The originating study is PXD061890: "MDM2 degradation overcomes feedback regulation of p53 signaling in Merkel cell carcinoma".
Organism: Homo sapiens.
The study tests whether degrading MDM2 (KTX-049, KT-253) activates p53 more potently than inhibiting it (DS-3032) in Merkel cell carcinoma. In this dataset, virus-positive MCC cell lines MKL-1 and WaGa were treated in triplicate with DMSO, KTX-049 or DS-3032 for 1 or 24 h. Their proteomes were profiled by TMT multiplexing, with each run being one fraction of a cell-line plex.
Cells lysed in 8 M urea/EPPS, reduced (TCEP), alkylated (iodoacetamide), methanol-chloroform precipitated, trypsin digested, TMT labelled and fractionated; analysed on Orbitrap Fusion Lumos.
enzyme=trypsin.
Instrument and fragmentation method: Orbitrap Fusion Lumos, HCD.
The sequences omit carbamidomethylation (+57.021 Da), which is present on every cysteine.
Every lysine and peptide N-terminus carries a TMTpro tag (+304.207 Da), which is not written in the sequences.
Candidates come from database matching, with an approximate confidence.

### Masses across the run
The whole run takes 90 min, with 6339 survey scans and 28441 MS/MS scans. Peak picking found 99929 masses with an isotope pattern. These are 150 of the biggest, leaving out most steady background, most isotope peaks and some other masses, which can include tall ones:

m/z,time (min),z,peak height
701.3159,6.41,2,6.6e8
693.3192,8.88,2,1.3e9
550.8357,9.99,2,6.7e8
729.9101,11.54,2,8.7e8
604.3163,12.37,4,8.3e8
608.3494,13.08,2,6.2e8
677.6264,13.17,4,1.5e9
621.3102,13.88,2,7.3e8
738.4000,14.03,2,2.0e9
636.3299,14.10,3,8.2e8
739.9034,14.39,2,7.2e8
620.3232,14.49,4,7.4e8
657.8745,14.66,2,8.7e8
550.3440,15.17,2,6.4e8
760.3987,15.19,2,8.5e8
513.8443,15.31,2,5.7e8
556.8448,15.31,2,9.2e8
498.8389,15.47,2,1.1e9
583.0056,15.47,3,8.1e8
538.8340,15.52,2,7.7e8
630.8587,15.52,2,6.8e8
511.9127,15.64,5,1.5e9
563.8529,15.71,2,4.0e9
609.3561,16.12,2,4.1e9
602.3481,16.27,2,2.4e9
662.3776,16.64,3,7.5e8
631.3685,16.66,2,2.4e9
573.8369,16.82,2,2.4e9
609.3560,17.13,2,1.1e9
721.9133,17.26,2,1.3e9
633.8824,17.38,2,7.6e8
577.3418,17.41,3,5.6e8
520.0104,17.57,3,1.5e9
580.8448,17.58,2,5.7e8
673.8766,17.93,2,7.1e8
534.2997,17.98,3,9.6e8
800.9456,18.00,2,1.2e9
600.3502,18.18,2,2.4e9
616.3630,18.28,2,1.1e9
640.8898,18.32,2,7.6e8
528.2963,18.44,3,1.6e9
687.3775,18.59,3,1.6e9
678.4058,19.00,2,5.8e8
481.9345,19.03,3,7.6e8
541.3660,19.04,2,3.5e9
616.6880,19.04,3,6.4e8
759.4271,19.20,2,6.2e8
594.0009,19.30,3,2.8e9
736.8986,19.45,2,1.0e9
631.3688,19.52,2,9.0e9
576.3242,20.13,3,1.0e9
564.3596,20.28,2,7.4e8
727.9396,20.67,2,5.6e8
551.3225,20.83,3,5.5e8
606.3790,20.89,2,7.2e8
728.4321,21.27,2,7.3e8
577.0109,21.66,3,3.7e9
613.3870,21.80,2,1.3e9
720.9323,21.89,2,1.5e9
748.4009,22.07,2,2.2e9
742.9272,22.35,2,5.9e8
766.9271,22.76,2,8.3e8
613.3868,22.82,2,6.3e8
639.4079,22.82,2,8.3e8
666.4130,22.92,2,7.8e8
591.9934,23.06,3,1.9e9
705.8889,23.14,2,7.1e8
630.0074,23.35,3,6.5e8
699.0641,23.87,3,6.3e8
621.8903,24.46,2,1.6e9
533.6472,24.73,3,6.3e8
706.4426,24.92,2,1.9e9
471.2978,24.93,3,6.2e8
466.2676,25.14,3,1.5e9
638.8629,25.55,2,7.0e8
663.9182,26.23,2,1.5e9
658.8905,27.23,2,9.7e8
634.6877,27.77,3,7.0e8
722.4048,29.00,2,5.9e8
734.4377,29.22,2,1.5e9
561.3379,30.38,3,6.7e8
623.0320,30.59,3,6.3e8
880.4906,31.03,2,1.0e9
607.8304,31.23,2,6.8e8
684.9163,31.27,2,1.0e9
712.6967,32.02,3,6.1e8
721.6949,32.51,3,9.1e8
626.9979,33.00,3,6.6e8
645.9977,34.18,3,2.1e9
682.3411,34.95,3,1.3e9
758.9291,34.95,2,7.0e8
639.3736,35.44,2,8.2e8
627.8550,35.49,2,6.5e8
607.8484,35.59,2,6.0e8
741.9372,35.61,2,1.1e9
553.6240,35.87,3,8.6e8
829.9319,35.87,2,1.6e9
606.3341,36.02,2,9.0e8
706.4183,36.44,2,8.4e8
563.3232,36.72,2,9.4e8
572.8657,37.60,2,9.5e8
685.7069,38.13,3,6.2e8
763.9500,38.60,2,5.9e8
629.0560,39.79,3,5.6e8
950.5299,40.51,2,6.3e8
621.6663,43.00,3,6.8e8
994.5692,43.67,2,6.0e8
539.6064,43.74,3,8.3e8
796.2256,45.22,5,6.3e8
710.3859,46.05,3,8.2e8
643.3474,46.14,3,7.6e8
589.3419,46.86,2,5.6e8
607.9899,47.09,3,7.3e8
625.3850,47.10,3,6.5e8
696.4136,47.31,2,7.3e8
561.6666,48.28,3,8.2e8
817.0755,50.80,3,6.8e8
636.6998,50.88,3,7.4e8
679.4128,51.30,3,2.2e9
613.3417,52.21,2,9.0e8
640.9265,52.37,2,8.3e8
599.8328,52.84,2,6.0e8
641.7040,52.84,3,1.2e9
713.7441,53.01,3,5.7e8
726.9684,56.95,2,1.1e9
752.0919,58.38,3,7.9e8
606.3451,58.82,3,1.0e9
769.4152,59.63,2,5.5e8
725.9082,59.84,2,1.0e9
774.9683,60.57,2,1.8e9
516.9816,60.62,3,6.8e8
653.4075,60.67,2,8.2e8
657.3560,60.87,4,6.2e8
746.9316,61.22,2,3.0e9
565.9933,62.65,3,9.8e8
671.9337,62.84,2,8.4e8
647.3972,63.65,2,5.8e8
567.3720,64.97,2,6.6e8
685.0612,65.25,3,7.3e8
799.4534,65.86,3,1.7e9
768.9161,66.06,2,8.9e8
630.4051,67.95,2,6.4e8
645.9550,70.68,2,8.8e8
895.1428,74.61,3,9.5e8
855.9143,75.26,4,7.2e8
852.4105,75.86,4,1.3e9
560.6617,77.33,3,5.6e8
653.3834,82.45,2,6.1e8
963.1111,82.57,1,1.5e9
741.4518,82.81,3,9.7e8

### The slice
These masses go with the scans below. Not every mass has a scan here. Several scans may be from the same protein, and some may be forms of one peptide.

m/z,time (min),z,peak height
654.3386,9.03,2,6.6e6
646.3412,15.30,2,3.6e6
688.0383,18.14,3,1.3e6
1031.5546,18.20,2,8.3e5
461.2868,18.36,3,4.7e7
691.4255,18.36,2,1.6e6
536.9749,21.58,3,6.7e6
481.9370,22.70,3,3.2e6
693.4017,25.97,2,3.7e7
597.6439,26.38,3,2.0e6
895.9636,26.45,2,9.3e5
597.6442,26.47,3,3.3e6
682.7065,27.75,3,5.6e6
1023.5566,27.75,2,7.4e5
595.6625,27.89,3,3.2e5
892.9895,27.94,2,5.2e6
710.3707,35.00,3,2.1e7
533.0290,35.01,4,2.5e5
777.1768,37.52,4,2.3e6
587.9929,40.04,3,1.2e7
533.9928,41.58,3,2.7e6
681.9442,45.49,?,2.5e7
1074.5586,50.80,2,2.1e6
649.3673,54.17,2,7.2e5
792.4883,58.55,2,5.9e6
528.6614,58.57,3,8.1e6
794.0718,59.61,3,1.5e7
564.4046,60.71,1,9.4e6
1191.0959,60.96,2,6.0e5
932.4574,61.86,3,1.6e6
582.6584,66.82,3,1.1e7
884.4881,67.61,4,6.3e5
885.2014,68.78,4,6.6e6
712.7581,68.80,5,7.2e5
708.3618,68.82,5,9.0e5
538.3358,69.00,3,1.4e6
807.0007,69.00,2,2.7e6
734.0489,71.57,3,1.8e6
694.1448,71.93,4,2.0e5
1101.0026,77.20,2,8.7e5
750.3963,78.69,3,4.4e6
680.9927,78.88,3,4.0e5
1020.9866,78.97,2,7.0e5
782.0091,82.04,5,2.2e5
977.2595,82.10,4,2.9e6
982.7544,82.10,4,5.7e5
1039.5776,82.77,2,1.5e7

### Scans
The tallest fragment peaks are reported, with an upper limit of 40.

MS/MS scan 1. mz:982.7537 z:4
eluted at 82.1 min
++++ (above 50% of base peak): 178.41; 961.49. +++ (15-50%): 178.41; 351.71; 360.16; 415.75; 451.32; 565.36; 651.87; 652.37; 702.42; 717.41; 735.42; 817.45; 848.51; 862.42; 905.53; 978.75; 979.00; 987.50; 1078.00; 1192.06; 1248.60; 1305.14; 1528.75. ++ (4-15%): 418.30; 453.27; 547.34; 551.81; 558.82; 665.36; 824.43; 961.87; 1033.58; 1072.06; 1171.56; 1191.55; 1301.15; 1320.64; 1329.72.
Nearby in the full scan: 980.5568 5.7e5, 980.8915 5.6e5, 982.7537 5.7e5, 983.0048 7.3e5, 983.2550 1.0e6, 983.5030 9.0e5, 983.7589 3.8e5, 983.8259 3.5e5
Leading candidate: IETSIGQSTVIIDLTEDSNEQPDSLVDHNK + a sodium ion in place of a proton (+21.982 Da) (site open)
Confidence in the match: weak
Other possibilities: -
Source protein: Chromatin assembly factor 1 subunit A (CHAF1A, Q13111), if the peptide is right
Peak identities: y1+ = 451.32, y2+ = 565.36, y3+ = 702.42, y3++ = 351.71, y4+ = 817.45, y7++ = 558.82, y18++ = 1191.55, b1+ = 418.30, b2+ = 547.34, b4+ = 735.42, b5+ = 848.51, b6+ = 905.53, b7+ = 1033.58, b4-H2O+ = 717.41, y18++ iso1 = 1192.06

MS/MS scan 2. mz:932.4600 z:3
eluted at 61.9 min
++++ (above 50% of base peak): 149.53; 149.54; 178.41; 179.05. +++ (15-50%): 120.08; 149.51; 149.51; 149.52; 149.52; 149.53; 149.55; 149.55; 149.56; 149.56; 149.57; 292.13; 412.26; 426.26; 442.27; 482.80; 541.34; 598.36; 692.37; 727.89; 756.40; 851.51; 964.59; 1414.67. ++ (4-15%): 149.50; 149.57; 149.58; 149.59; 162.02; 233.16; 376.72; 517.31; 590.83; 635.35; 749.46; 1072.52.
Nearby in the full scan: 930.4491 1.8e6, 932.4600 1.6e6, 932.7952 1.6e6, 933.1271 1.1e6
Leading candidate: HVGPGVLSM[+15.9949]ANAGPNTNGSQFFIC
Confidence in the match: very strong
Other possibilities: -
Source protein: Peptidyl-prolyl cis-trans isomerase F, mitochondrial (PPIF, P30405)
Peak identities: y1+ = 179.05, y2+ = 292.13, b1+ = 442.27, b2+ = 541.34, b3+ = 598.36, b5++ = 376.72, b6+ = 851.51, b6++ = 426.26, b7+ = 964.59, b7++ = 482.80, b10++ = 635.35, b11++ = 692.37, b12++ = 727.89, b13++ = 756.40, b8-H2O++ = 517.31, b9-H2O++ = 590.83, imm F = 120.08

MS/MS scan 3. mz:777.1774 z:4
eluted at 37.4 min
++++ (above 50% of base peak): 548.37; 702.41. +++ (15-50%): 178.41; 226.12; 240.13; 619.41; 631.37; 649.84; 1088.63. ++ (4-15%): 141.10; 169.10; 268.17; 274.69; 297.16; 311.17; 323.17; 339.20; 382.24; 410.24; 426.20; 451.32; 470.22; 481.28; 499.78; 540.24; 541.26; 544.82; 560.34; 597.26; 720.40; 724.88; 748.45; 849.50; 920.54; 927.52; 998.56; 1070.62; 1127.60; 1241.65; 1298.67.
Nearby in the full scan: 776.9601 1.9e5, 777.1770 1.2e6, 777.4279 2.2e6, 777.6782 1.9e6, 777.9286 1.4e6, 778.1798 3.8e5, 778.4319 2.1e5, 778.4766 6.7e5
Leading candidate: unassigned

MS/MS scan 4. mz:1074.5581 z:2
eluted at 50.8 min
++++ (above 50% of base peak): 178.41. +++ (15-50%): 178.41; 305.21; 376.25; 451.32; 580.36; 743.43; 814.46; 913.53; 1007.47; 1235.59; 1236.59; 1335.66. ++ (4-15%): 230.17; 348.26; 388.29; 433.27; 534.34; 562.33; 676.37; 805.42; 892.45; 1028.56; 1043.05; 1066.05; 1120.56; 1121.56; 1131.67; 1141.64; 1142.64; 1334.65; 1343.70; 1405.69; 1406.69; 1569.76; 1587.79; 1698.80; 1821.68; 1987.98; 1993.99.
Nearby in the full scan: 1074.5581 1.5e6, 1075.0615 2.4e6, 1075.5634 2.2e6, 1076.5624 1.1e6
Leading candidate: AWNESDLDVAYEK
Confidence in the match: very strong
Other possibilities: -
Source protein: RelA-associated inhibitor (PPP1R13L, Q8WUF5)
Peak identities: y1+ = 451.32, y2+ = 580.36, y3+ = 743.43, y4+ = 814.46, y5+ = 913.53, y6+ = 1028.56, y7+ = 1141.64, y9+ = 1343.70, b1+ = 376.25, b2+ = 562.33, b3+ = 676.37, b4+ = 805.42, b5+ = 892.45, b6+ = 1007.47, b7+ = 1120.56, b8+ = 1235.59, b9+ = 1334.65, b10+ = 1405.69, y11-NH3+ = 1569.76, a1+ = 348.26, a2+ = 534.34, p-NH3++ = 1066.05, tag ion = 305.21, b7+ iso1 = 1121.56, b8+ iso1 = 1236.59, b9+ iso1 = 1335.66

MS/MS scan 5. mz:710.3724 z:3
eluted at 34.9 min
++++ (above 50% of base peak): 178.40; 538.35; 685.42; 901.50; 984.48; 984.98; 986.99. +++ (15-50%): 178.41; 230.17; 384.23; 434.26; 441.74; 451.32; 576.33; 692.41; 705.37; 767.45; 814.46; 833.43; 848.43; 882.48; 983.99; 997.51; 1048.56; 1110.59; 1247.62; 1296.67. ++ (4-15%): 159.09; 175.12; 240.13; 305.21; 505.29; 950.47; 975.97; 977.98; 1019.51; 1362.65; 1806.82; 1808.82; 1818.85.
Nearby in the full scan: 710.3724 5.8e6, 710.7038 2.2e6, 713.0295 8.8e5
Leading candidate: EAAEQWLDDCKR
Confidence in the match: very strong
Other possibilities: -
Source protein: Protein furry homolog-like (FRYL, O94915)
Peak identities: y1+ = 175.12, y3+ = 767.45, y3++ = 384.23, y4+ = 882.48, y4++ = 441.74, y5+ = 997.51, y6+ = 1110.59, y7+ = 1296.67, y11++ = 848.43, b1+ = 434.26, b2+ = 505.29, b3+ = 576.33, b4+ = 705.37, b5+ = 833.43, b6+ = 1019.51, b8+ = 1247.62, b9+ = 1362.65, imm W = 159.09, tag ion = 305.21

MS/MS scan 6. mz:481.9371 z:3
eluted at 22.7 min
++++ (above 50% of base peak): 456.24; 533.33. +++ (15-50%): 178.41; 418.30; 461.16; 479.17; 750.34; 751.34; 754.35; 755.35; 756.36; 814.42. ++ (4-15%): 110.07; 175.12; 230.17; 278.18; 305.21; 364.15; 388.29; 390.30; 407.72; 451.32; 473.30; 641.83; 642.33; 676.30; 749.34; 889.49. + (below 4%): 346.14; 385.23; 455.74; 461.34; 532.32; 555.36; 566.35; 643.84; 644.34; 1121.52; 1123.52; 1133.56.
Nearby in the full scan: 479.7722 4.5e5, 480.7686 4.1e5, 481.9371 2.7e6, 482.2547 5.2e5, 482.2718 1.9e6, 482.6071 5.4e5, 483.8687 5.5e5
Leading candidate: LDPPEDK and a sodium ion in place of a proton (+21.982 Da), position not fixed by the fragments
Confidence in the match: strong
Other possibilities: -
Source protein: Pre-mRNA-splicing factor RBM22 (RBM22, Q9NW64)
Peak identities: y1+ = 451.32, y2+ = 566.35, y4+ = 814.42, y4++ = 407.72, y5++ = 456.24, b1+ = 418.30, b2+ = 533.33, a1+ = 390.30, PPE[+21.9819] internal = 346.14, DPPE[+21.9819] internal = 461.16, tag ion = 305.21

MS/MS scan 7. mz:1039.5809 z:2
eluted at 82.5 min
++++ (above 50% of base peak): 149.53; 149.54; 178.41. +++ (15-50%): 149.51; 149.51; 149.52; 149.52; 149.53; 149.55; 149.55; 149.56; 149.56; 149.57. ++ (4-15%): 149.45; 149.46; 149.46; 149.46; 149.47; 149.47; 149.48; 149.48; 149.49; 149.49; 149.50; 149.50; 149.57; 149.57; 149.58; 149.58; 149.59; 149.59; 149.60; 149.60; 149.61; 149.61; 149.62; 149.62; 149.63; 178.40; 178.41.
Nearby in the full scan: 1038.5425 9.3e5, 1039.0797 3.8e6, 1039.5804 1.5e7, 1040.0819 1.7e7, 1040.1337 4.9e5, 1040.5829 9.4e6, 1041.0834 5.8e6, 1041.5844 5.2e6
Leading candidate: no reliable match

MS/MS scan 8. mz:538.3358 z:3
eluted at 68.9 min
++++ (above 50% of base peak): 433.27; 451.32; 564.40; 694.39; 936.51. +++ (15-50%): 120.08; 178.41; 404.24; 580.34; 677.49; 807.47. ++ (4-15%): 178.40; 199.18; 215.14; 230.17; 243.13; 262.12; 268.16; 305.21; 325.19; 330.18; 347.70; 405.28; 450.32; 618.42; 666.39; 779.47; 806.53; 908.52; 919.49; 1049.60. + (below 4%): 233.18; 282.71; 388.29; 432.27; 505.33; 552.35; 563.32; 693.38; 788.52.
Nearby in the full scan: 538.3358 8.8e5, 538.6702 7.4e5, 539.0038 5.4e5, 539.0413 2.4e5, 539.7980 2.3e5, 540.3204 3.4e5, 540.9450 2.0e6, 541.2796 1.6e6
Leading candidate: QFNLEIIK
Confidence in the match: very strong
Other possibilities: -
Source protein: Protein furry homolog-like (FRYL, O94915)
Peak identities: y1+ = 451.32, y2+ = 564.40, y2++ = 282.71, y3+ = 677.49, y4+ = 806.53, b1+ = 433.27, b2+ = 580.34, b3+ = 694.39, b4+ = 807.47, b5+ = 936.51, b6+ = 1049.60, y4-H2O+ = 788.52, b2-NH3+ = 563.32, b5-NH3+ = 919.49, a1+ = 405.28, a2+ = 552.35, a3+ = 666.39, a4+ = 779.47, a5+ = 908.52, LE-CO internal = 215.14, LE internal = 243.13, FN internal = 262.12, imm F = 120.08, tag ion = 305.21

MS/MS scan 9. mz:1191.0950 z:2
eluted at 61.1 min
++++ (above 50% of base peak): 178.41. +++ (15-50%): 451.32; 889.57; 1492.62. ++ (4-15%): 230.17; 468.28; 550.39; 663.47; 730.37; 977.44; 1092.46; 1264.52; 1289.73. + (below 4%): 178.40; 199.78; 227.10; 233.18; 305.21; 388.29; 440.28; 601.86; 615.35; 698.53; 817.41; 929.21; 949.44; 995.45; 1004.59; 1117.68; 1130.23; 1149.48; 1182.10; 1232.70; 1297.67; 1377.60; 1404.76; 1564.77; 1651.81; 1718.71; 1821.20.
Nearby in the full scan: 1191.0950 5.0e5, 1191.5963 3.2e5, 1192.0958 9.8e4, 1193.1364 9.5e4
Leading candidate: YFDSCN[+0.9840]GDLDPEIVK
Confidence in the match: very strong
Other possibilities: -
Source protein: Cyclin-dependent kinase 5 (CDK5, Q00535)
Peak identities: y1+ = 451.32, y2+ = 550.39, y3+ = 663.47, y5+ = 889.57, y6+ = 1004.59, y7+ = 1117.68, y8+ = 1232.70, y9+ = 1289.73, y10+ = 1404.76, y11+ = 1564.77, y12+ = 1651.81, b1+ = 468.28, b2+ = 615.35, b3+ = 730.37, b4+ = 817.41, b5+ = 977.44, b6+ = 1092.46, b7+ = 1149.48, b8+ = 1264.52, b9+ = 1377.60, b10+ = 1492.62, b12+ = 1718.71, a1+ = 440.28, a5+ = 949.44, p-H2O++ = 1182.10, PE internal = 227.10, tag ion = 305.21

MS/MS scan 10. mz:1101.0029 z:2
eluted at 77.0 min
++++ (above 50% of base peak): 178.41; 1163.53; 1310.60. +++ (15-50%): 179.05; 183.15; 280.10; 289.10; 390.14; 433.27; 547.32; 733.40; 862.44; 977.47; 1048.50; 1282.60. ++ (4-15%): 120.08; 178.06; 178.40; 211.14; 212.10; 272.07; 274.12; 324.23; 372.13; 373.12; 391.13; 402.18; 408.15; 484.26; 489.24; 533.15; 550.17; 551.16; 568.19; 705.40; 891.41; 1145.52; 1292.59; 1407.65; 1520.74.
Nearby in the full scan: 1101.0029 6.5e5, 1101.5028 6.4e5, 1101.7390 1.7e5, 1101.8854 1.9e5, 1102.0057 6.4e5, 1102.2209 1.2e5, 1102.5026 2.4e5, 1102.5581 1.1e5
Leading candidate: QNWEDADFPILCQTC
Confidence in the match: very strong
Other possibilities: -
Source protein: Pre-mRNA-splicing factor RBM22 (RBM22, Q9NW64)
Peak identities: y1+ = 179.05, y2+ = 280.10, y3+ = 408.15, y4+ = 568.19, y7+ = 891.41, b1+ = 433.27, b2+ = 547.32, b3+ = 733.40, b4+ = 862.44, b5+ = 977.47, b6+ = 1048.50, b7+ = 1163.53, b8+ = 1310.60, b9+ = 1407.65, b10+ = 1520.74, y3-H2O+ = 390.14, y3-NH3+ = 391.13, y4-H2O+ = 550.17, y4-NH3+ = 551.16, b7-H2O+ = 1145.52, b8-H2O+ = 1292.59, a3+ = 705.40, a8+ = 1282.60, PI-CO internal = 183.15, PI internal = 211.14, LC internal = 274.12, CQ internal = 289.10, PIL internal = 324.23, LCQ internal = 402.18, PILC internal = 484.26, imm F = 120.08

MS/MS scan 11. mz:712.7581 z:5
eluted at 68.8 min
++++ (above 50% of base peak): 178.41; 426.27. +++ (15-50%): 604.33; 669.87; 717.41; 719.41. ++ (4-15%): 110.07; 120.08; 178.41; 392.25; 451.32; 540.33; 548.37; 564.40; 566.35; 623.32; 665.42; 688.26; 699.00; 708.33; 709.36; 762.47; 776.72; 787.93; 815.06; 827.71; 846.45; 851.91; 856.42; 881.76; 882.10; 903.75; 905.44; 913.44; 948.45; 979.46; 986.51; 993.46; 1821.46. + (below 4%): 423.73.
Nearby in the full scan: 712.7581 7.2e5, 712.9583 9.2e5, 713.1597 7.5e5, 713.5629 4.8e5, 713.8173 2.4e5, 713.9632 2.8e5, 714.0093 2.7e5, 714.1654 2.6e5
Leading candidate: SPDLEASLDTLENNCHVGSDIDFRPK with a sodium ion in place of a proton (+21.982 Da); the site is not settled
Confidence in the match: strong
Other possibilities: -
Source protein: Chromatin assembly factor 1 subunit A (CHAF1A, Q13111)
Peak identities: y1+ = 451.32, y2+ = 548.37, y4++ = 426.27, y6++ = 540.33, y9++ = 669.87, y10++ = 719.41, y11++ = 787.93, y18+++ = 815.06, y20+++ = 881.76, y21+++ = 905.44, y22+++ = 948.45, b1+ = 392.25, b3+ = 604.33, b4+ = 717.41, b5+ = 846.45, b7-H2O+ = 986.51, p-NH3^5 = 709.36, imm H = 110.07, imm F = 120.08, y20+++ iso1 = 882.10

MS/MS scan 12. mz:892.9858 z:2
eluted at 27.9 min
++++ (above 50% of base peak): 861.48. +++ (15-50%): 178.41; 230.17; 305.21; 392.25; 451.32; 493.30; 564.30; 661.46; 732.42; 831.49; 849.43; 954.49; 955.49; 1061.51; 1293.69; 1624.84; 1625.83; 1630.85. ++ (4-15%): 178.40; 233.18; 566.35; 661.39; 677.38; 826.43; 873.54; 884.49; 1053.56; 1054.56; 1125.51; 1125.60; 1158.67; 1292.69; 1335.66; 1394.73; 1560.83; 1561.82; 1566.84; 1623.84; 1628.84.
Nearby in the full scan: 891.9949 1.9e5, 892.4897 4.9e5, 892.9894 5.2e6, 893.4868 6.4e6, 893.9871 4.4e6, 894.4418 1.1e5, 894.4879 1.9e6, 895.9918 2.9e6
Leading candidate: STPAAVGAMEDK
Confidence in the match: very strong
Other possibilities: -
Source protein: Testin (TES, Q9UGI8)
Peak identities: y1+ = 451.32, y2+ = 566.35, y4+ = 826.43, y6+ = 954.49, y7+ = 1053.56, y10+ = 1292.69, b1+ = 392.25, b2+ = 493.30, b4+ = 661.39, b5+ = 732.42, b6+ = 831.49, y3-H2O+ = 677.38, p-NH3++ = 884.49, tag ion = 305.21, y6+ iso1 = 955.49, y7+ iso1 = 1054.56
Probable co-eluting peptide: SGDLGDM[+15.9949]EPLK, 2+, precursor 893.48. Ions: b3+ = 564.30, y3+ = 661.46, b6+ = 849.43, b8+ = 1125.51

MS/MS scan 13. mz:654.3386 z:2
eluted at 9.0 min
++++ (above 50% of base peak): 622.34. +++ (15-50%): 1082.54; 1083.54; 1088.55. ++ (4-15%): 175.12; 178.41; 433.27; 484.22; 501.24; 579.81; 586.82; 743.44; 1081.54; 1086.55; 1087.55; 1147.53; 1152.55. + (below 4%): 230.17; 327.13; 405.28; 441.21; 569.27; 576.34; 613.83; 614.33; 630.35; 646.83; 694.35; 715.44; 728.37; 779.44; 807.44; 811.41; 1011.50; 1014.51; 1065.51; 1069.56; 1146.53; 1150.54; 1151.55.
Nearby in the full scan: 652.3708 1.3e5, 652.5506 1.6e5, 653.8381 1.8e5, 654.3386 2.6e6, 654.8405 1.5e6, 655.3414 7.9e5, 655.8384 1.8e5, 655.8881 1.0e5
Leading candidate: QM[+15.9949]NIPGGDR
Confidence in the match: strong
Other possibilities: -
Source protein: Testin (TES, Q9UGI8)
Peak identities: y1+ = 175.12, y5+ = 501.24, y6+ = 614.33, y7+ = 728.37, b1+ = 433.27, b3+ = 694.35, b4+ = 807.44, y5-NH3+ = 484.22, y8-CH4SO+ = 811.41, b3-CH4SO+ = 630.35, b4-CH4SO+ = 743.44, b8-CH4SO+ = 1069.56, a1+ = 405.28, a4+ = 779.44, p-CH4SO++ = 622.34

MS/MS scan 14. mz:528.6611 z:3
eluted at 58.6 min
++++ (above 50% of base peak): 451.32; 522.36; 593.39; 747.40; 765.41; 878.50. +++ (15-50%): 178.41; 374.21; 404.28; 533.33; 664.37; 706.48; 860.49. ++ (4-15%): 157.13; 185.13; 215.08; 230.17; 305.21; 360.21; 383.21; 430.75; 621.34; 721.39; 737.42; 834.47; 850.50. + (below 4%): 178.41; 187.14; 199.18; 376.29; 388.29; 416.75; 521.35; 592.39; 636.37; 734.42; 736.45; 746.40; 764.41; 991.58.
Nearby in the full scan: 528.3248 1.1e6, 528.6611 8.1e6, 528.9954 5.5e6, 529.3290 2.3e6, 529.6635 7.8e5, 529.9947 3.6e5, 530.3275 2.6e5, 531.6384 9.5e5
Leading candidate: VEMTIIAAK
Confidence in the match: very strong
Other possibilities: -
Source protein: DNA-directed RNA polymerase III subunit RPC6 (POLR3F, Q9H1D9)
Peak identities: y1+ = 451.32, y2+ = 522.36, y3+ = 593.39, y4+ = 706.48, b1+ = 404.28, b2+ = 533.33, b3+ = 664.37, b4+ = 765.41, b5+ = 878.50, b6+ = 991.58, b4-H2O+ = 747.40, b5-H2O+ = 860.49, a1+ = 376.29, a3+ = 636.37, a4+ = 737.42, a5+ = 850.50, IA-CO internal = 157.13, IA internal = 185.13, tag ion = 305.21

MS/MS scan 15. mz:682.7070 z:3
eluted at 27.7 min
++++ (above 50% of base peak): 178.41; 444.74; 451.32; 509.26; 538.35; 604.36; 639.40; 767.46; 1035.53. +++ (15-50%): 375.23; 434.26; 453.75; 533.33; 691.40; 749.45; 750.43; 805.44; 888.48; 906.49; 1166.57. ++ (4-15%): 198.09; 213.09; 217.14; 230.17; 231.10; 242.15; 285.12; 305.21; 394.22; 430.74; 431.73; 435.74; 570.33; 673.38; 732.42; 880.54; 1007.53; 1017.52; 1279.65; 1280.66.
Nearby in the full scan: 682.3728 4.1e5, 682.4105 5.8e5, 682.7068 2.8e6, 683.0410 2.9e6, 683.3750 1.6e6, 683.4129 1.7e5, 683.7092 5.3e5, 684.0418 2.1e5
Leading candidate: EVASNTEMIQTSK
Confidence in the match: very strong
Other possibilities: -
Source protein: Keratin, type I cytoskeletal 15 (KRT15, P19012) (or a close relative)
Peak identities: y1+ = 451.32, y2+ = 538.35, y3+ = 639.40, y4+ = 767.46, y5+ = 880.54, b1+ = 434.26, b2+ = 533.33, b3+ = 604.36, b4+ = 691.40, b5+ = 805.44, b6+ = 906.49, b7+ = 1035.53, b8+ = 1166.57, b9+ = 1279.65, y4-H2O+ = 749.45, y4-NH3+ = 750.43, y4-H2O++ = 375.23, b4-H2O+ = 673.38, b6-H2O+ = 888.48, b7-H2O+ = 1017.52, a7+ = 1007.53, TE-H2O internal = 213.09, TE internal = 231.10, IQ internal = 242.15, tag ion = 305.21, b9+ iso1 = 1280.66

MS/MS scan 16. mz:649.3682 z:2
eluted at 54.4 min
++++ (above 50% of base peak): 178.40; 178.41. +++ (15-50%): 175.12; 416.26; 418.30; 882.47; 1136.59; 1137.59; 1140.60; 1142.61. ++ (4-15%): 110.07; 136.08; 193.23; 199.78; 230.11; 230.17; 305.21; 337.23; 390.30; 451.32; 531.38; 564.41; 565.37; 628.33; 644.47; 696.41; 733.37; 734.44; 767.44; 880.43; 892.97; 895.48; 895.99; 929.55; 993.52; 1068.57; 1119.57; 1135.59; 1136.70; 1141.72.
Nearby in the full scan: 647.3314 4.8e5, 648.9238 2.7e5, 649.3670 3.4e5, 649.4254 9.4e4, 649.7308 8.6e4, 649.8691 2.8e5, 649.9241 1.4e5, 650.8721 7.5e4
Leading candidate: LFMADLQR
Confidence in the match: very strong
Other possibilities: -
Source protein: Histone acetyltransferase KAT2B (KAT2B, Q92831)
Peak identities: y1+ = 175.12, y3+ = 416.26, y6+ = 733.37, y7+ = 880.43, b1+ = 418.30, b2+ = 565.37, b3+ = 696.41, b4+ = 767.44, b5+ = 882.47, a1+ = 390.30, tag ion = 305.21

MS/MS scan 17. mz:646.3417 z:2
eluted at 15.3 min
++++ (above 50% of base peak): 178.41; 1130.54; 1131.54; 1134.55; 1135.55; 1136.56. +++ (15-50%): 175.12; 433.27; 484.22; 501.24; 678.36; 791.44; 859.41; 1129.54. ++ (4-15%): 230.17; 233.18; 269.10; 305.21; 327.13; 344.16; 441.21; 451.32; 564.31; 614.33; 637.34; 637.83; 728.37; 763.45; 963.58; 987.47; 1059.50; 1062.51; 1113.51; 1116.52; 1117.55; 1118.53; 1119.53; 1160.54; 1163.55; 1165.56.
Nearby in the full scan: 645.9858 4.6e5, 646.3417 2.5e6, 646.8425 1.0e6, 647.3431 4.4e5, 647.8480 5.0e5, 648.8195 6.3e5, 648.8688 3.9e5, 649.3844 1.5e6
Against scan 13, this peptide measures about 15.99 Da lighter. Recurring here: scan 13's b1+, y1+, y5+, y6+ and y7+. Shifted by that mass: that scan's b3+ to 678.36, b4+ to 791.44.
Leading candidate: QMNIPGGDR
Confidence in the match: very strong
Other possibilities: -
Source protein: Testin (TES, Q9UGI8)
Peak identities: y1+ = 175.12, y5+ = 501.24, y6+ = 614.33, y7+ = 728.37, y8+ = 859.41, b1+ = 433.27, b2+ = 564.31, b3+ = 678.36, b4+ = 791.44, y5-NH3+ = 484.22, a4+ = 763.45, p-H2O++ = 637.34, p-NH3++ = 637.83, PGGD internal = 327.13, tag ion = 305.21

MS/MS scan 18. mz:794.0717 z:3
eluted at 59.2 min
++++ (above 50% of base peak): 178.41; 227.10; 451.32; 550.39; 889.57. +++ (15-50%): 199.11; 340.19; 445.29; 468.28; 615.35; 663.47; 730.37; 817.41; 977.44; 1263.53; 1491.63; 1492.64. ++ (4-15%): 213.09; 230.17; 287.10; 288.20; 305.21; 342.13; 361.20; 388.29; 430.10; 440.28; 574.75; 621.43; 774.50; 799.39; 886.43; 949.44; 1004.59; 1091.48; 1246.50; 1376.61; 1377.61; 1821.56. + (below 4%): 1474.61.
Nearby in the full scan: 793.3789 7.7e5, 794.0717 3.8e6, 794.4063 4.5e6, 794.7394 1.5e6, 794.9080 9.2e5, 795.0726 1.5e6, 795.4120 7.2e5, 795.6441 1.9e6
Compared with scan 9, the neutral mass is about 0.98 Da lighter. The peaks in common include that scan's b3+, b4+, b5+, y1+, y2+, y3+, y5+ and y6+. Shifted by that mass: scan 9's b6+ to 1091.48, b8+ to 1263.53, b9+ to 1376.61, b10+ to 1491.63.
Leading candidate: YFDSCNGDLDPEIVK
Confidence in the match: very strong
Other possibilities: -
Source protein: Cyclin-dependent kinase 5 (CDK5, Q00535)
Peak identities: y1+ = 451.32, y2+ = 550.39, y3+ = 663.47, y5+ = 889.57, y5++ = 445.29, y6+ = 1004.59, b1+ = 468.28, b2+ = 615.35, b3+ = 730.37, b4+ = 817.41, b5+ = 977.44, b6+ = 1091.48, b8+ = 1263.53, b9+ = 1376.61, b10+ = 1491.63, y4-H2O+ = 774.50, b4-H2O+ = 799.39, b8-NH3+ = 1246.50, b10-NH3+ = 1474.61, a1+ = 440.28, a5+ = 949.44, PE-CO internal = 199.11, DP internal = 213.09, PE internal = 227.10, NGD internal = 287.10, PEI internal = 340.19, DPE internal = 342.13, tag ion = 305.21, b9+ iso1 = 1377.61, b10+ iso1 = 1492.64

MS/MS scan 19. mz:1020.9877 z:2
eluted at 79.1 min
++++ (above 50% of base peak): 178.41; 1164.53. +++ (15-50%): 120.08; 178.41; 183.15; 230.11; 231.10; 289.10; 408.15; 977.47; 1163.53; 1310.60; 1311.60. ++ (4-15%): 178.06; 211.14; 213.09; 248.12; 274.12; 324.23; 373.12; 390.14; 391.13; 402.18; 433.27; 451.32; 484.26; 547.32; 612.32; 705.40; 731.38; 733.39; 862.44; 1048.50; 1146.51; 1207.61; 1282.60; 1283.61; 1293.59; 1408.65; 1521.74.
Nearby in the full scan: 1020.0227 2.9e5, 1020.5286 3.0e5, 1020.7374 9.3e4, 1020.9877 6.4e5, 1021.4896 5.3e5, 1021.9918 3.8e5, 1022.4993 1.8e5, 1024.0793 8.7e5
Relative to scan 10, this peptide measures about 160.03 Da lighter. Recurring here: scan 10's b1+, b2+, b3+, b4+, b5+, b6+, b7+ and b8+. Shifted by that mass: scan 10's y3+ to 248.12 (y2+ here), y4+ to 408.15 (y3+ here), y7+ to 731.38 (y6+ here).
Leading candidate: QNWEDADFPILCQT
Confidence in the match: very strong
Other possibilities: -
Source protein: Pre-mRNA-splicing factor RBM22 (RBM22, Q9NW64)
Peak identities: y2+ = 248.12, y3+ = 408.15, y6+ = 731.38, b1+ = 433.27, b2+ = 547.32, b3+ = 733.39, b4+ = 862.44, b5+ = 977.47, b6+ = 1048.50, b7+ = 1163.53, b8+ = 1310.60, y2-H2O+ = 230.11, y2-NH3+ = 231.10, y3-H2O+ = 390.14, y3-NH3+ = 391.13, b7-NH3+ = 1146.51, a3+ = 705.40, a8+ = 1282.60, PI-CO internal = 183.15, PI internal = 211.14, LC internal = 274.12, CQ internal = 289.10, PIL internal = 324.23, LCQ internal = 402.18, PILC internal = 484.26, PILCQ internal = 612.32, imm F = 120.08, b7+ iso1 = 1164.53, a8+ iso1 = 1283.61, b8+ iso1 = 1311.60

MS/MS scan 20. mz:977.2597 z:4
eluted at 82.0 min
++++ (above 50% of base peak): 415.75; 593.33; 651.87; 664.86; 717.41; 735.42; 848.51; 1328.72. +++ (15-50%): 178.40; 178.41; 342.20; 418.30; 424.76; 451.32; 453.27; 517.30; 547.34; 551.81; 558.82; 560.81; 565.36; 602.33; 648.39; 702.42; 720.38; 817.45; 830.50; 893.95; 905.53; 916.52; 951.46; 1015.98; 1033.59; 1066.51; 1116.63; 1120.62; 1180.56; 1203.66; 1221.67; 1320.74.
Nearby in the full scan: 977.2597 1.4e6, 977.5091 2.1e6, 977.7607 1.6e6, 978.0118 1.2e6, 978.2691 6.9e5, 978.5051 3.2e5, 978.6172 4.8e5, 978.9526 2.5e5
Leading candidate: IETSIGQSTVIIDLTEDSNEQPDSLVDHNK
Confidence in the match: very strong
Other possibilities: -
Source protein: Chromatin assembly factor 1 subunit A (CHAF1A, Q13111)
Peak identities: y1+ = 451.32, y2+ = 565.36, y3+ = 702.42, y4+ = 817.45, y5+ = 916.52, y7+ = 1116.63, y7++ = 558.82, y9+ = 1328.72, y9++ = 664.86, y13++ = 893.95, y14++ = 951.46, y15++ = 1015.98, y16++ = 1066.51, y18++ = 1180.56, b1+ = 418.30, b2+ = 547.34, b3+ = 648.39, b4+ = 735.42, b5+ = 848.51, b6+ = 905.53, b7+ = 1033.59, b8+ = 1120.62, b9+ = 1221.67, b10+ = 1320.74, y10-NH3++ = 720.38, b4-H2O+ = 717.41, b5-H2O+ = 830.50, b9-H2O+ = 1203.66, IID internal = 342.20

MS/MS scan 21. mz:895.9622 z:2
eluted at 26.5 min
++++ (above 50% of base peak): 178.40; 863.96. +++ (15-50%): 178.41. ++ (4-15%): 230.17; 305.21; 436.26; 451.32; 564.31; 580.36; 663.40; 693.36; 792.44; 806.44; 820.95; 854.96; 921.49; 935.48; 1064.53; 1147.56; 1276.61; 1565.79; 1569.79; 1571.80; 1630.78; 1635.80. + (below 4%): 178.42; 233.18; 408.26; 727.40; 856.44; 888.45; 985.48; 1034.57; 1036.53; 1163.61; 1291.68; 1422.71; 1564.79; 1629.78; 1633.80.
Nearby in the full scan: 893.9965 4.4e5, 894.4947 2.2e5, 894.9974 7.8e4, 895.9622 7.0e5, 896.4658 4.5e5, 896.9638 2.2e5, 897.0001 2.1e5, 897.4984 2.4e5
Leading candidate: MQEIEEM[+15.9949]EK
Confidence in the match: very strong
Other possibilities: -
Source protein: SRSF protein kinase 1 (SRPK1, Q96SB4)
Peak identities: y1+ = 451.32, y2+ = 580.36, y3+ = 727.40, y4+ = 856.44, y5+ = 985.48, b1+ = 436.26, b2+ = 564.31, b3+ = 693.36, b4+ = 806.44, b5+ = 935.48, b6+ = 1064.53, y3-CH4SO+ = 663.40, y4-CH4SO+ = 792.44, y5-CH4SO+ = 921.49, y6-CH4SO+ = 1034.57, y7-CH4SO+ = 1163.61, y8-CH4SO+ = 1291.68, b7-CH4SO+ = 1147.56, b8-CH4SO+ = 1276.61, a1+ = 408.26, a6+ = 1036.53, p-CH4SO++ = 863.96, tag ion = 305.21

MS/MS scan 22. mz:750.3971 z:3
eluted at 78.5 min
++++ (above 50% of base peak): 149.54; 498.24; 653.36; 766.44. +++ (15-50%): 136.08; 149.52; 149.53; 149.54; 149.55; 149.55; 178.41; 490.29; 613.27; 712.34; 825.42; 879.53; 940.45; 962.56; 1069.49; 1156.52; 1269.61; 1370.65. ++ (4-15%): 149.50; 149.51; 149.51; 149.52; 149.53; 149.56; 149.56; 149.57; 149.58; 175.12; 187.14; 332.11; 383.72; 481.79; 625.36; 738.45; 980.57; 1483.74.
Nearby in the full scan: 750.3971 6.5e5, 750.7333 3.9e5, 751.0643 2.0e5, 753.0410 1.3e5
Leading candidate: GQYILTLSEDIVDGHER
Confidence in the match: very strong
Other possibilities: -
Source protein: Histone acetyltransferase KAT5 (KAT5, Q92993)
Peak identities: y1+ = 175.12, y4+ = 498.24, y5+ = 613.27, y6+ = 712.34, y7+ = 825.42, y8+ = 940.45, y9+ = 1069.49, y10+ = 1156.52, y11+ = 1269.61, y12+ = 1370.65, y13+ = 1483.74, b2+ = 490.29, b3+ = 653.36, b4+ = 766.44, b5+ = 879.53, b6+ = 980.57, b6-H2O+ = 962.56, a3+ = 625.36, a4+ = 738.45, SED internal = 332.11, imm Y = 136.08

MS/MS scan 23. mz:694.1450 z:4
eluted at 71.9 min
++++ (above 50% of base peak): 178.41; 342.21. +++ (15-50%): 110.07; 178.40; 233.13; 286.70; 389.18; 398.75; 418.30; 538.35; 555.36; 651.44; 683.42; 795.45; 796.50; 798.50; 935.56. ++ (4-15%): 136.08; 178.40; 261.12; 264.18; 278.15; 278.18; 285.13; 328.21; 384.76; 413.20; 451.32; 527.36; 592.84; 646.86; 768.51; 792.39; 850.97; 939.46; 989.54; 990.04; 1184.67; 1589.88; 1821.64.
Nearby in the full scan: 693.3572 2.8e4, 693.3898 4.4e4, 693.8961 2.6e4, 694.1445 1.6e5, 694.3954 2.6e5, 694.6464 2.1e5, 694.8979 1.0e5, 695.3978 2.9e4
Leading candidate: LHQLPYQPTVDELHFLSK
Confidence in the match: very strong
Other possibilities: -
Source protein: Microtubule-associated serine/threonine-protein kinase 1 (MAST1, Q9Y2H9)
Peak identities: y1+ = 451.32, y2+ = 538.35, y3+ = 651.44, y4+ = 798.50, y5+ = 935.56, y8++ = 646.86, y11+ = 1589.88, y11++ = 795.45, y14++ = 989.54, b1+ = 418.30, b2+ = 555.36, b2++ = 278.18, b3+ = 683.42, b3++ = 342.21, b4+ = 796.50, b4++ = 398.75, b7+ = 1184.67, b7++ = 592.84, y12-NH3++ = 850.97, a2+ = 527.36, a4+ = 768.51, PY-CO internal = 233.13, PY internal = 261.12, HF internal = 285.13, PYQ internal = 389.18, PTVD internal = 413.20, imm H = 110.07, imm Y = 136.08, y14++ iso1 = 990.04

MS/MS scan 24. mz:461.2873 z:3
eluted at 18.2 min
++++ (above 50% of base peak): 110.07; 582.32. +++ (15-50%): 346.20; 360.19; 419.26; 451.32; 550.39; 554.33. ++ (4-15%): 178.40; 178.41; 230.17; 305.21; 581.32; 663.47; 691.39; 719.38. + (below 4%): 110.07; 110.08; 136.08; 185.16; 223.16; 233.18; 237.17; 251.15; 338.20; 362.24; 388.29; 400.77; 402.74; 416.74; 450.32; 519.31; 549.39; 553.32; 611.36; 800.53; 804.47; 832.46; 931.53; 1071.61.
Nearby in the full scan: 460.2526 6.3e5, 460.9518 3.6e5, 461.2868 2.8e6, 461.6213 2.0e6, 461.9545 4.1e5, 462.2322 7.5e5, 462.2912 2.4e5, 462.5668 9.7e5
Leading candidate: GGYHLVK
Confidence in the match: very strong
Other possibilities: -
Source protein: SRSF protein kinase 1 (SRPK1, Q96SB4)
Peak identities: y1+ = 451.32, y2+ = 550.39, y3+ = 663.47, y4+ = 800.53, y4++ = 400.77, b1+ = 362.24, b2+ = 419.26, b3+ = 582.32, b4+ = 719.38, b4++ = 360.19, b5+ = 832.46, b5++ = 416.74, b6+ = 931.53, a3+ = 554.33, a4+ = 691.39, a5+ = 804.47, HL-CO internal = 223.16, HL internal = 251.15, imm H = 110.07, imm Y = 136.08, tag ion = 305.21

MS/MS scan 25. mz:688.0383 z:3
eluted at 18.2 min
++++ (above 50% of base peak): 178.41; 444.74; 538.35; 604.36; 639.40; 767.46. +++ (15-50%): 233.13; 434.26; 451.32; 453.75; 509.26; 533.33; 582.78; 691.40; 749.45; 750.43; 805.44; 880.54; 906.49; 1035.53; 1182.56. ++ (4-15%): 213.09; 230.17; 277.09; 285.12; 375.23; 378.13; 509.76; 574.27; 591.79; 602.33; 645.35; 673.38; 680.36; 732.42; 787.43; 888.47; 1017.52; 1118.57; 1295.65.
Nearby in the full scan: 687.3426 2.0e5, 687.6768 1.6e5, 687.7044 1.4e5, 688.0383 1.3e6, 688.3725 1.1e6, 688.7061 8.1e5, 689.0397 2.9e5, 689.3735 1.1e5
Compared with scan 15, the neutral mass is about 15.99 Da heavier. The peaks in common include that scan's b5+, b6+, b7+, y1+, y2+, y3+, y4+ and y5+. Shifted by that mass: that scan's b8+ to 1182.56, b9+ to 1295.65.
Leading candidate: EVASNTEM[+15.9949]IQTSK
Confidence in the match: very strong
Other possibilities: -
Source protein: Keratin, type I cytoskeletal 15 (KRT15, P19012) (or a close relative)
Peak identities: y1+ = 451.32, y2+ = 538.35, y3+ = 639.40, y4+ = 767.46, y5+ = 880.54, b1+ = 434.26, b2+ = 533.33, b3+ = 604.36, b4+ = 691.40, b5+ = 805.44, b6+ = 906.49, b7+ = 1035.53, b8+ = 1182.56, b9+ = 1295.65, y4-H2O+ = 749.45, y4-NH3+ = 750.43, y4-H2O++ = 375.23, b4-H2O+ = 673.38, b5-H2O+ = 787.43, b6-H2O+ = 888.47, b7-H2O+ = 1017.52, b8-CH4SO+ = 1118.57, EM[+15.9949] internal = 277.09, TEM[+15.9949] internal = 378.13

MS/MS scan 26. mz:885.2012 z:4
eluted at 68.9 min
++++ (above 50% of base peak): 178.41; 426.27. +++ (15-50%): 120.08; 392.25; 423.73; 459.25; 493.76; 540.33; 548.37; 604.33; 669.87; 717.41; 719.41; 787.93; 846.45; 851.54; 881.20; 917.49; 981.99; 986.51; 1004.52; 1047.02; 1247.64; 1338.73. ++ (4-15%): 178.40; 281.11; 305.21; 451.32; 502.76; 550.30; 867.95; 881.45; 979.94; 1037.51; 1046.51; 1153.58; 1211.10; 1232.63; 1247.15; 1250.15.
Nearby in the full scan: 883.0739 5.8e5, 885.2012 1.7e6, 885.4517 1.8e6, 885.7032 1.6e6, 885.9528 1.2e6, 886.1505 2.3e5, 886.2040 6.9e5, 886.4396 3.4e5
Compared with scan 11, the neutral mass is about 21.98 Da lighter. Recurring here: scan 11's b5+, y1+, y2+, y4++, y6++, y9++, y10++ and y11++.
Leading candidate: SPDLEASLDTLENNCHVGSDIDFRPK
Confidence in the match: very strong
Other possibilities: -
Source protein: Chromatin assembly factor 1 subunit A (CHAF1A, Q13111)
Peak identities: y1+ = 451.32, y2+ = 548.37, y4+ = 851.54, y4++ = 426.27, y6++ = 540.33, y9+ = 1338.73, y9++ = 669.87, y10++ = 719.41, y11++ = 787.93, y12++ = 867.95, y14++ = 981.99, y15++ = 1046.51, y17++ = 1153.58, y18++ = 1211.10, b1+ = 392.25, b3+ = 604.33, b4+ = 717.41, b5+ = 846.45, b6+ = 917.49, b7+ = 1004.52, b9+ = 1232.63, y15-H2O++ = 1037.51, b7-H2O+ = 986.51, imm F = 120.08, tag ion = 305.21, y15++ iso1 = 1047.02

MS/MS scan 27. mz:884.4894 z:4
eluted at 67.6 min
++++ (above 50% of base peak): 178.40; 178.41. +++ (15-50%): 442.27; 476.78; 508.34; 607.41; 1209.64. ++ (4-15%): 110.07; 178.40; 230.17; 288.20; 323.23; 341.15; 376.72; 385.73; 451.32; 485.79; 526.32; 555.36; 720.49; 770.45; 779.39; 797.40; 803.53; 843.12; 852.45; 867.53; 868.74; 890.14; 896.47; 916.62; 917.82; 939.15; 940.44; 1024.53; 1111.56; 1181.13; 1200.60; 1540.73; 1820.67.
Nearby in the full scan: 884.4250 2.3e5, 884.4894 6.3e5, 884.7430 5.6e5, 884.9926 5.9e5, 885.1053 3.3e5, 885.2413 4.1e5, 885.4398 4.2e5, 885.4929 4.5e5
Leading candidate: none found
Part of the spectrum fits: SSSGSSVQSPQDFLSFTDSDLR, 3+, precursor 884.43. Ions: y2+ = 288.20, b6+ = 797.40, b7+ = 896.47, y8+ = 940.44, b8+ = 1024.53, b9+ = 1111.56, y13+ = 1540.73

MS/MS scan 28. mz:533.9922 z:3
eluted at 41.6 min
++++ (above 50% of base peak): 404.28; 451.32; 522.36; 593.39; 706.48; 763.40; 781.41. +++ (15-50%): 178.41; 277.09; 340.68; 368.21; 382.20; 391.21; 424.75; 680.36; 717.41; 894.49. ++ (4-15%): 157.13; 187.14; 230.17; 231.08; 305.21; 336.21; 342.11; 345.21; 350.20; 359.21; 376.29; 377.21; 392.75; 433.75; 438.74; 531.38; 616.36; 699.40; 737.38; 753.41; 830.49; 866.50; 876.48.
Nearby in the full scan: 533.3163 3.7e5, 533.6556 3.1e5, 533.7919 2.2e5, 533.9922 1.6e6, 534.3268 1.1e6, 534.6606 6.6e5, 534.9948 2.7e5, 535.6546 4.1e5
Against scan 14, the neutral mass is about 15.99 Da heavier. Recurring here: that scan's b1+, y1+, y2+, y3+ and y4+. Shifted by that mass: scan 14's b3+ to 680.36, b4+ to 781.41, b5+ to 894.49.
Leading candidate: VEM[+15.9949]TIIAAK
Confidence in the match: very strong
Other possibilities: -
Source protein: DNA-directed RNA polymerase III subunit RPC6 (POLR3F, Q9H1D9)
Peak identities: y1+ = 451.32, y2+ = 522.36, y3+ = 593.39, y4+ = 706.48, b1+ = 404.28, b3+ = 680.36, b4+ = 781.41, b5+ = 894.49, b3-CH4SO+ = 616.36, b4-CH4SO+ = 717.41, b4-H2O+ = 763.40, b5-CH4SO+ = 830.49, b5-H2O+ = 876.48, a1+ = 376.29, a4+ = 753.41, a5+ = 866.50, EM[+15.9949] internal = 277.09, tag ion = 305.21

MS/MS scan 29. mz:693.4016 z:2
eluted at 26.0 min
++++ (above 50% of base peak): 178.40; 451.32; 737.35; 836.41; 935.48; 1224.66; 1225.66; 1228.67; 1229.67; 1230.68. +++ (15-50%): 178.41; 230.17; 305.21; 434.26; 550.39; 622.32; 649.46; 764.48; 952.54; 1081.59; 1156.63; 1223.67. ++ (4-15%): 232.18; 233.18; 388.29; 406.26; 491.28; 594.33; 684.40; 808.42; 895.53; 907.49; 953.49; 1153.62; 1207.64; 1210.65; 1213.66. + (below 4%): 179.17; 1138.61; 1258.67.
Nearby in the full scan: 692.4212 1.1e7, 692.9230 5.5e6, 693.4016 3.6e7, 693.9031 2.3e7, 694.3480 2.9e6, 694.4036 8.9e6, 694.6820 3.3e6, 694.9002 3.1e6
Leading candidate: EGMDVVK
Confidence in the match: very strong
Other possibilities: -
Source protein: Peptidyl-prolyl cis-trans isomerase F, mitochondrial (PPIF, P30405)
Peak identities: y1+ = 451.32, y2+ = 550.39, y3+ = 649.46, y4+ = 764.48, y5+ = 895.53, y6+ = 952.54, b1+ = 434.26, b2+ = 491.28, b3+ = 622.32, b4+ = 737.35, b5+ = 836.41, b6+ = 935.48, a1+ = 406.26, a3+ = 594.33, a5+ = 808.42, a6+ = 907.49, p-H2O++ = 684.40, tag ion = 305.21

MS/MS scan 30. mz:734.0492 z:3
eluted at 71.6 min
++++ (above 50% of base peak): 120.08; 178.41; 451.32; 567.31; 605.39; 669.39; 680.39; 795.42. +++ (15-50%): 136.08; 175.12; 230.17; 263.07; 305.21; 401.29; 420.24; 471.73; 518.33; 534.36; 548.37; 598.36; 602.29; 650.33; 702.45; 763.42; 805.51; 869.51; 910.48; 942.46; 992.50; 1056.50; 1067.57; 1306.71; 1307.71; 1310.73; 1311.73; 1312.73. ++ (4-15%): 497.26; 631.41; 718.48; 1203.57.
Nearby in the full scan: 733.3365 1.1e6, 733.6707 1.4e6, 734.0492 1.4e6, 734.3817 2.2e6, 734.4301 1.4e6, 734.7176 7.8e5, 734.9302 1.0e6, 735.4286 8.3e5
Leading candidate: DFLDM[+15.9949]NFQSLAM[+15.9949]K
Confidence in the match: very strong
Other possibilities: -
Source protein: RelA-associated inhibitor (PPP1R13L, Q8WUF5)
Peak identities: y1+ = 451.32, y2+ = 598.36, y3+ = 669.39, y5+ = 869.51, b1+ = 420.24, b2+ = 567.31, b3+ = 680.39, b4+ = 795.42, b5+ = 942.46, b6+ = 1056.50, b7+ = 1203.57, y2-CH4SO+ = 534.36, y3-CH4SO+ = 605.39, y4-CH4SO+ = 718.48, y5-CH4SO+ = 805.51, b6-CH4SO+ = 992.50, DM[+15.9949] internal = 263.07, imm F = 120.08, tag ion = 305.21

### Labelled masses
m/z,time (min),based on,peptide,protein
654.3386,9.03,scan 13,QM[+15.9949]NIPGGDR,TES
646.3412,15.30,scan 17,QMNIPGGDR,TES
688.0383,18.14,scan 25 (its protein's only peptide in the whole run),EVASNTEM[+15.9949]IQTSK,KRT15 (or a close relative) (rests on one peptide)
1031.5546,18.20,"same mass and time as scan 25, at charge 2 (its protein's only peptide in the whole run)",EVASNTEM[+15.9949]IQTSK,KRT15 (or a close relative) (rests on one peptide)
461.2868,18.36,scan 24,GGYHLVK,SRPK1
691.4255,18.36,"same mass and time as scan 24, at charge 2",GGYHLVK,SRPK1
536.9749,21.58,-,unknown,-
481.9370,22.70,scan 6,"LDPPEDK, carrying a sodium ion in place of a proton (+21.982 Da) at an undetermined site",RBM22
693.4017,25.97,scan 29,EGMDVVK,PPIF
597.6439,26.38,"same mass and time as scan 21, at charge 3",MQEIEEM[+15.9949]EK,SRPK1
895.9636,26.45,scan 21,MQEIEEM[+15.9949]EK,SRPK1
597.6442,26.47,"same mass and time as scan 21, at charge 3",MQEIEEM[+15.9949]EK,SRPK1
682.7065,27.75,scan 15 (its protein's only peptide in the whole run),EVASNTEMIQTSK,KRT15 (or a close relative) (rests on one peptide)
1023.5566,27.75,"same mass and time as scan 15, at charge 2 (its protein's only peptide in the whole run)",EVASNTEMIQTSK,KRT15 (or a close relative) (rests on one peptide)
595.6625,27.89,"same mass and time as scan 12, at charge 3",STPAAVGAMEDK,TES
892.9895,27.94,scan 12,STPAAVGAMEDK,TES
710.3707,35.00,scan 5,EAAEQWLDDCKR,FRYL
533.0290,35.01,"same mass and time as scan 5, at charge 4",EAAEQWLDDCKR,FRYL
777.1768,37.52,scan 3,unknown,-
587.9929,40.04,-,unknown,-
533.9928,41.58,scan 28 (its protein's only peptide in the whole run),VEM[+15.9949]TIIAAK,POLR3F (rests on one peptide)
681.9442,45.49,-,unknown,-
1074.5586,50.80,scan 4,AWNESDLDVAYEK,PPP1R13L
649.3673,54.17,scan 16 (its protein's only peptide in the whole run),LFMADLQR,KAT2B (rests on one peptide)
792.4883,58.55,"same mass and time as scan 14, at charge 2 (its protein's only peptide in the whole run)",VEMTIIAAK,POLR3F (rests on one peptide)
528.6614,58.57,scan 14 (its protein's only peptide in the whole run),VEMTIIAAK,POLR3F (rests on one peptide)
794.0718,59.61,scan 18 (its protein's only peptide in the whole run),YFDSCNGDLDPEIVK,CDK5 (rests on one peptide)
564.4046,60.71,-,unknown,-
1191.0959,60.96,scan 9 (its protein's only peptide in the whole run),YFDSCN[+0.9840]GDLDPEIVK,CDK5 (rests on one peptide)
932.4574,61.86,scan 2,HVGPGVLSM[+15.9949]ANAGPNTNGSQFFIC,PPIF
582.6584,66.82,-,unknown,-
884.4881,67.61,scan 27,unknown,-
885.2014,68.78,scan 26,SPDLEASLDTLENNCHVGSDIDFRPK,CHAF1A
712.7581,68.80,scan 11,"SPDLEASLDTLENNCHVGSDIDFRPK and a sodium ion in place of a proton (+21.982 Da), position not fixed by the fragments",CHAF1A
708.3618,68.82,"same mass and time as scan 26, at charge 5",SPDLEASLDTLENNCHVGSDIDFRPK,CHAF1A
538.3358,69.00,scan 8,QFNLEIIK,FRYL
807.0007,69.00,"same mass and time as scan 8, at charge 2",QFNLEIIK,FRYL
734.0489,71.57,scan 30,DFLDM[+15.9949]NFQSLAM[+15.9949]K,PPP1R13L
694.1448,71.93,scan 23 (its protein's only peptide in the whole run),LHQLPYQPTVDELHFLSK,MAST1 (rests on one peptide)
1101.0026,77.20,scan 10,QNWEDADFPILCQTC,RBM22
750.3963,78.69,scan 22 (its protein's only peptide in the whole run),GQYILTLSEDIVDGHER,KAT5 (rests on one peptide)
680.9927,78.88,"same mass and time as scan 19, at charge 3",QNWEDADFPILCQT,RBM22
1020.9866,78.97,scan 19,QNWEDADFPILCQT,RBM22
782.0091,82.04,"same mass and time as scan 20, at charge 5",IETSIGQSTVIIDLTEDSNEQPDSLVDHNK,CHAF1A
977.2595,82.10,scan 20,IETSIGQSTVIIDLTEDSNEQPDSLVDHNK,CHAF1A
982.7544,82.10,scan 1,IETSIGQSTVIIDLTEDSNEQPDSLVDHNK with a sodium ion in place of a proton (+21.982 Da) (unlocalised) (only a guess),"CHAF1A, if the peptide is right"
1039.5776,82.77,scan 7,unknown,-

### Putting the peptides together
- Scans 2 and 29: 2 peptides of Peptidyl-prolyl cis-trans isomerase F, mitochondrial (PPIF, P30405). These scans cover residues 134-157 and 176-182 of its 207 residues.
- Scans 4 and 30: 2 peptides of RelA-associated inhibitor (PPP1R13L, Q8WUF5). These scans cover residues 11-23 and 249-261 of its 828 residues.
- Scans 5 and 8: 2 peptides of Protein furry homolog-like (FRYL, O94915). These scans cover residues 2221-2228 and 2794-2805 of its 3013 residues.
- Scans 6, 10 and 19: 3 peptides of Pre-mRNA-splicing factor RBM22 (RBM22, Q9NW64). These scans cover residues 13-27 and 223-229 of its 420 residues.
- Scans 11, 20 and 26: 2 peptides of Chromatin assembly factor 1 subunit A (CHAF1A, Q13111). These scans cover residues 65-90 and 106-135 of its 956 residues. Scan 1 may belong here too.
- Scans 12, 13 and 17: 2 peptides of Testin (TES, Q9UGI8). These scans cover residues 205-225 of its 421 residues.
- Scans 21 and 24: 2 peptides of SRSF protein kinase 1 (SRPK1, Q96SB4). These scans cover residues 65-71 and 286-294 of its 655 residues.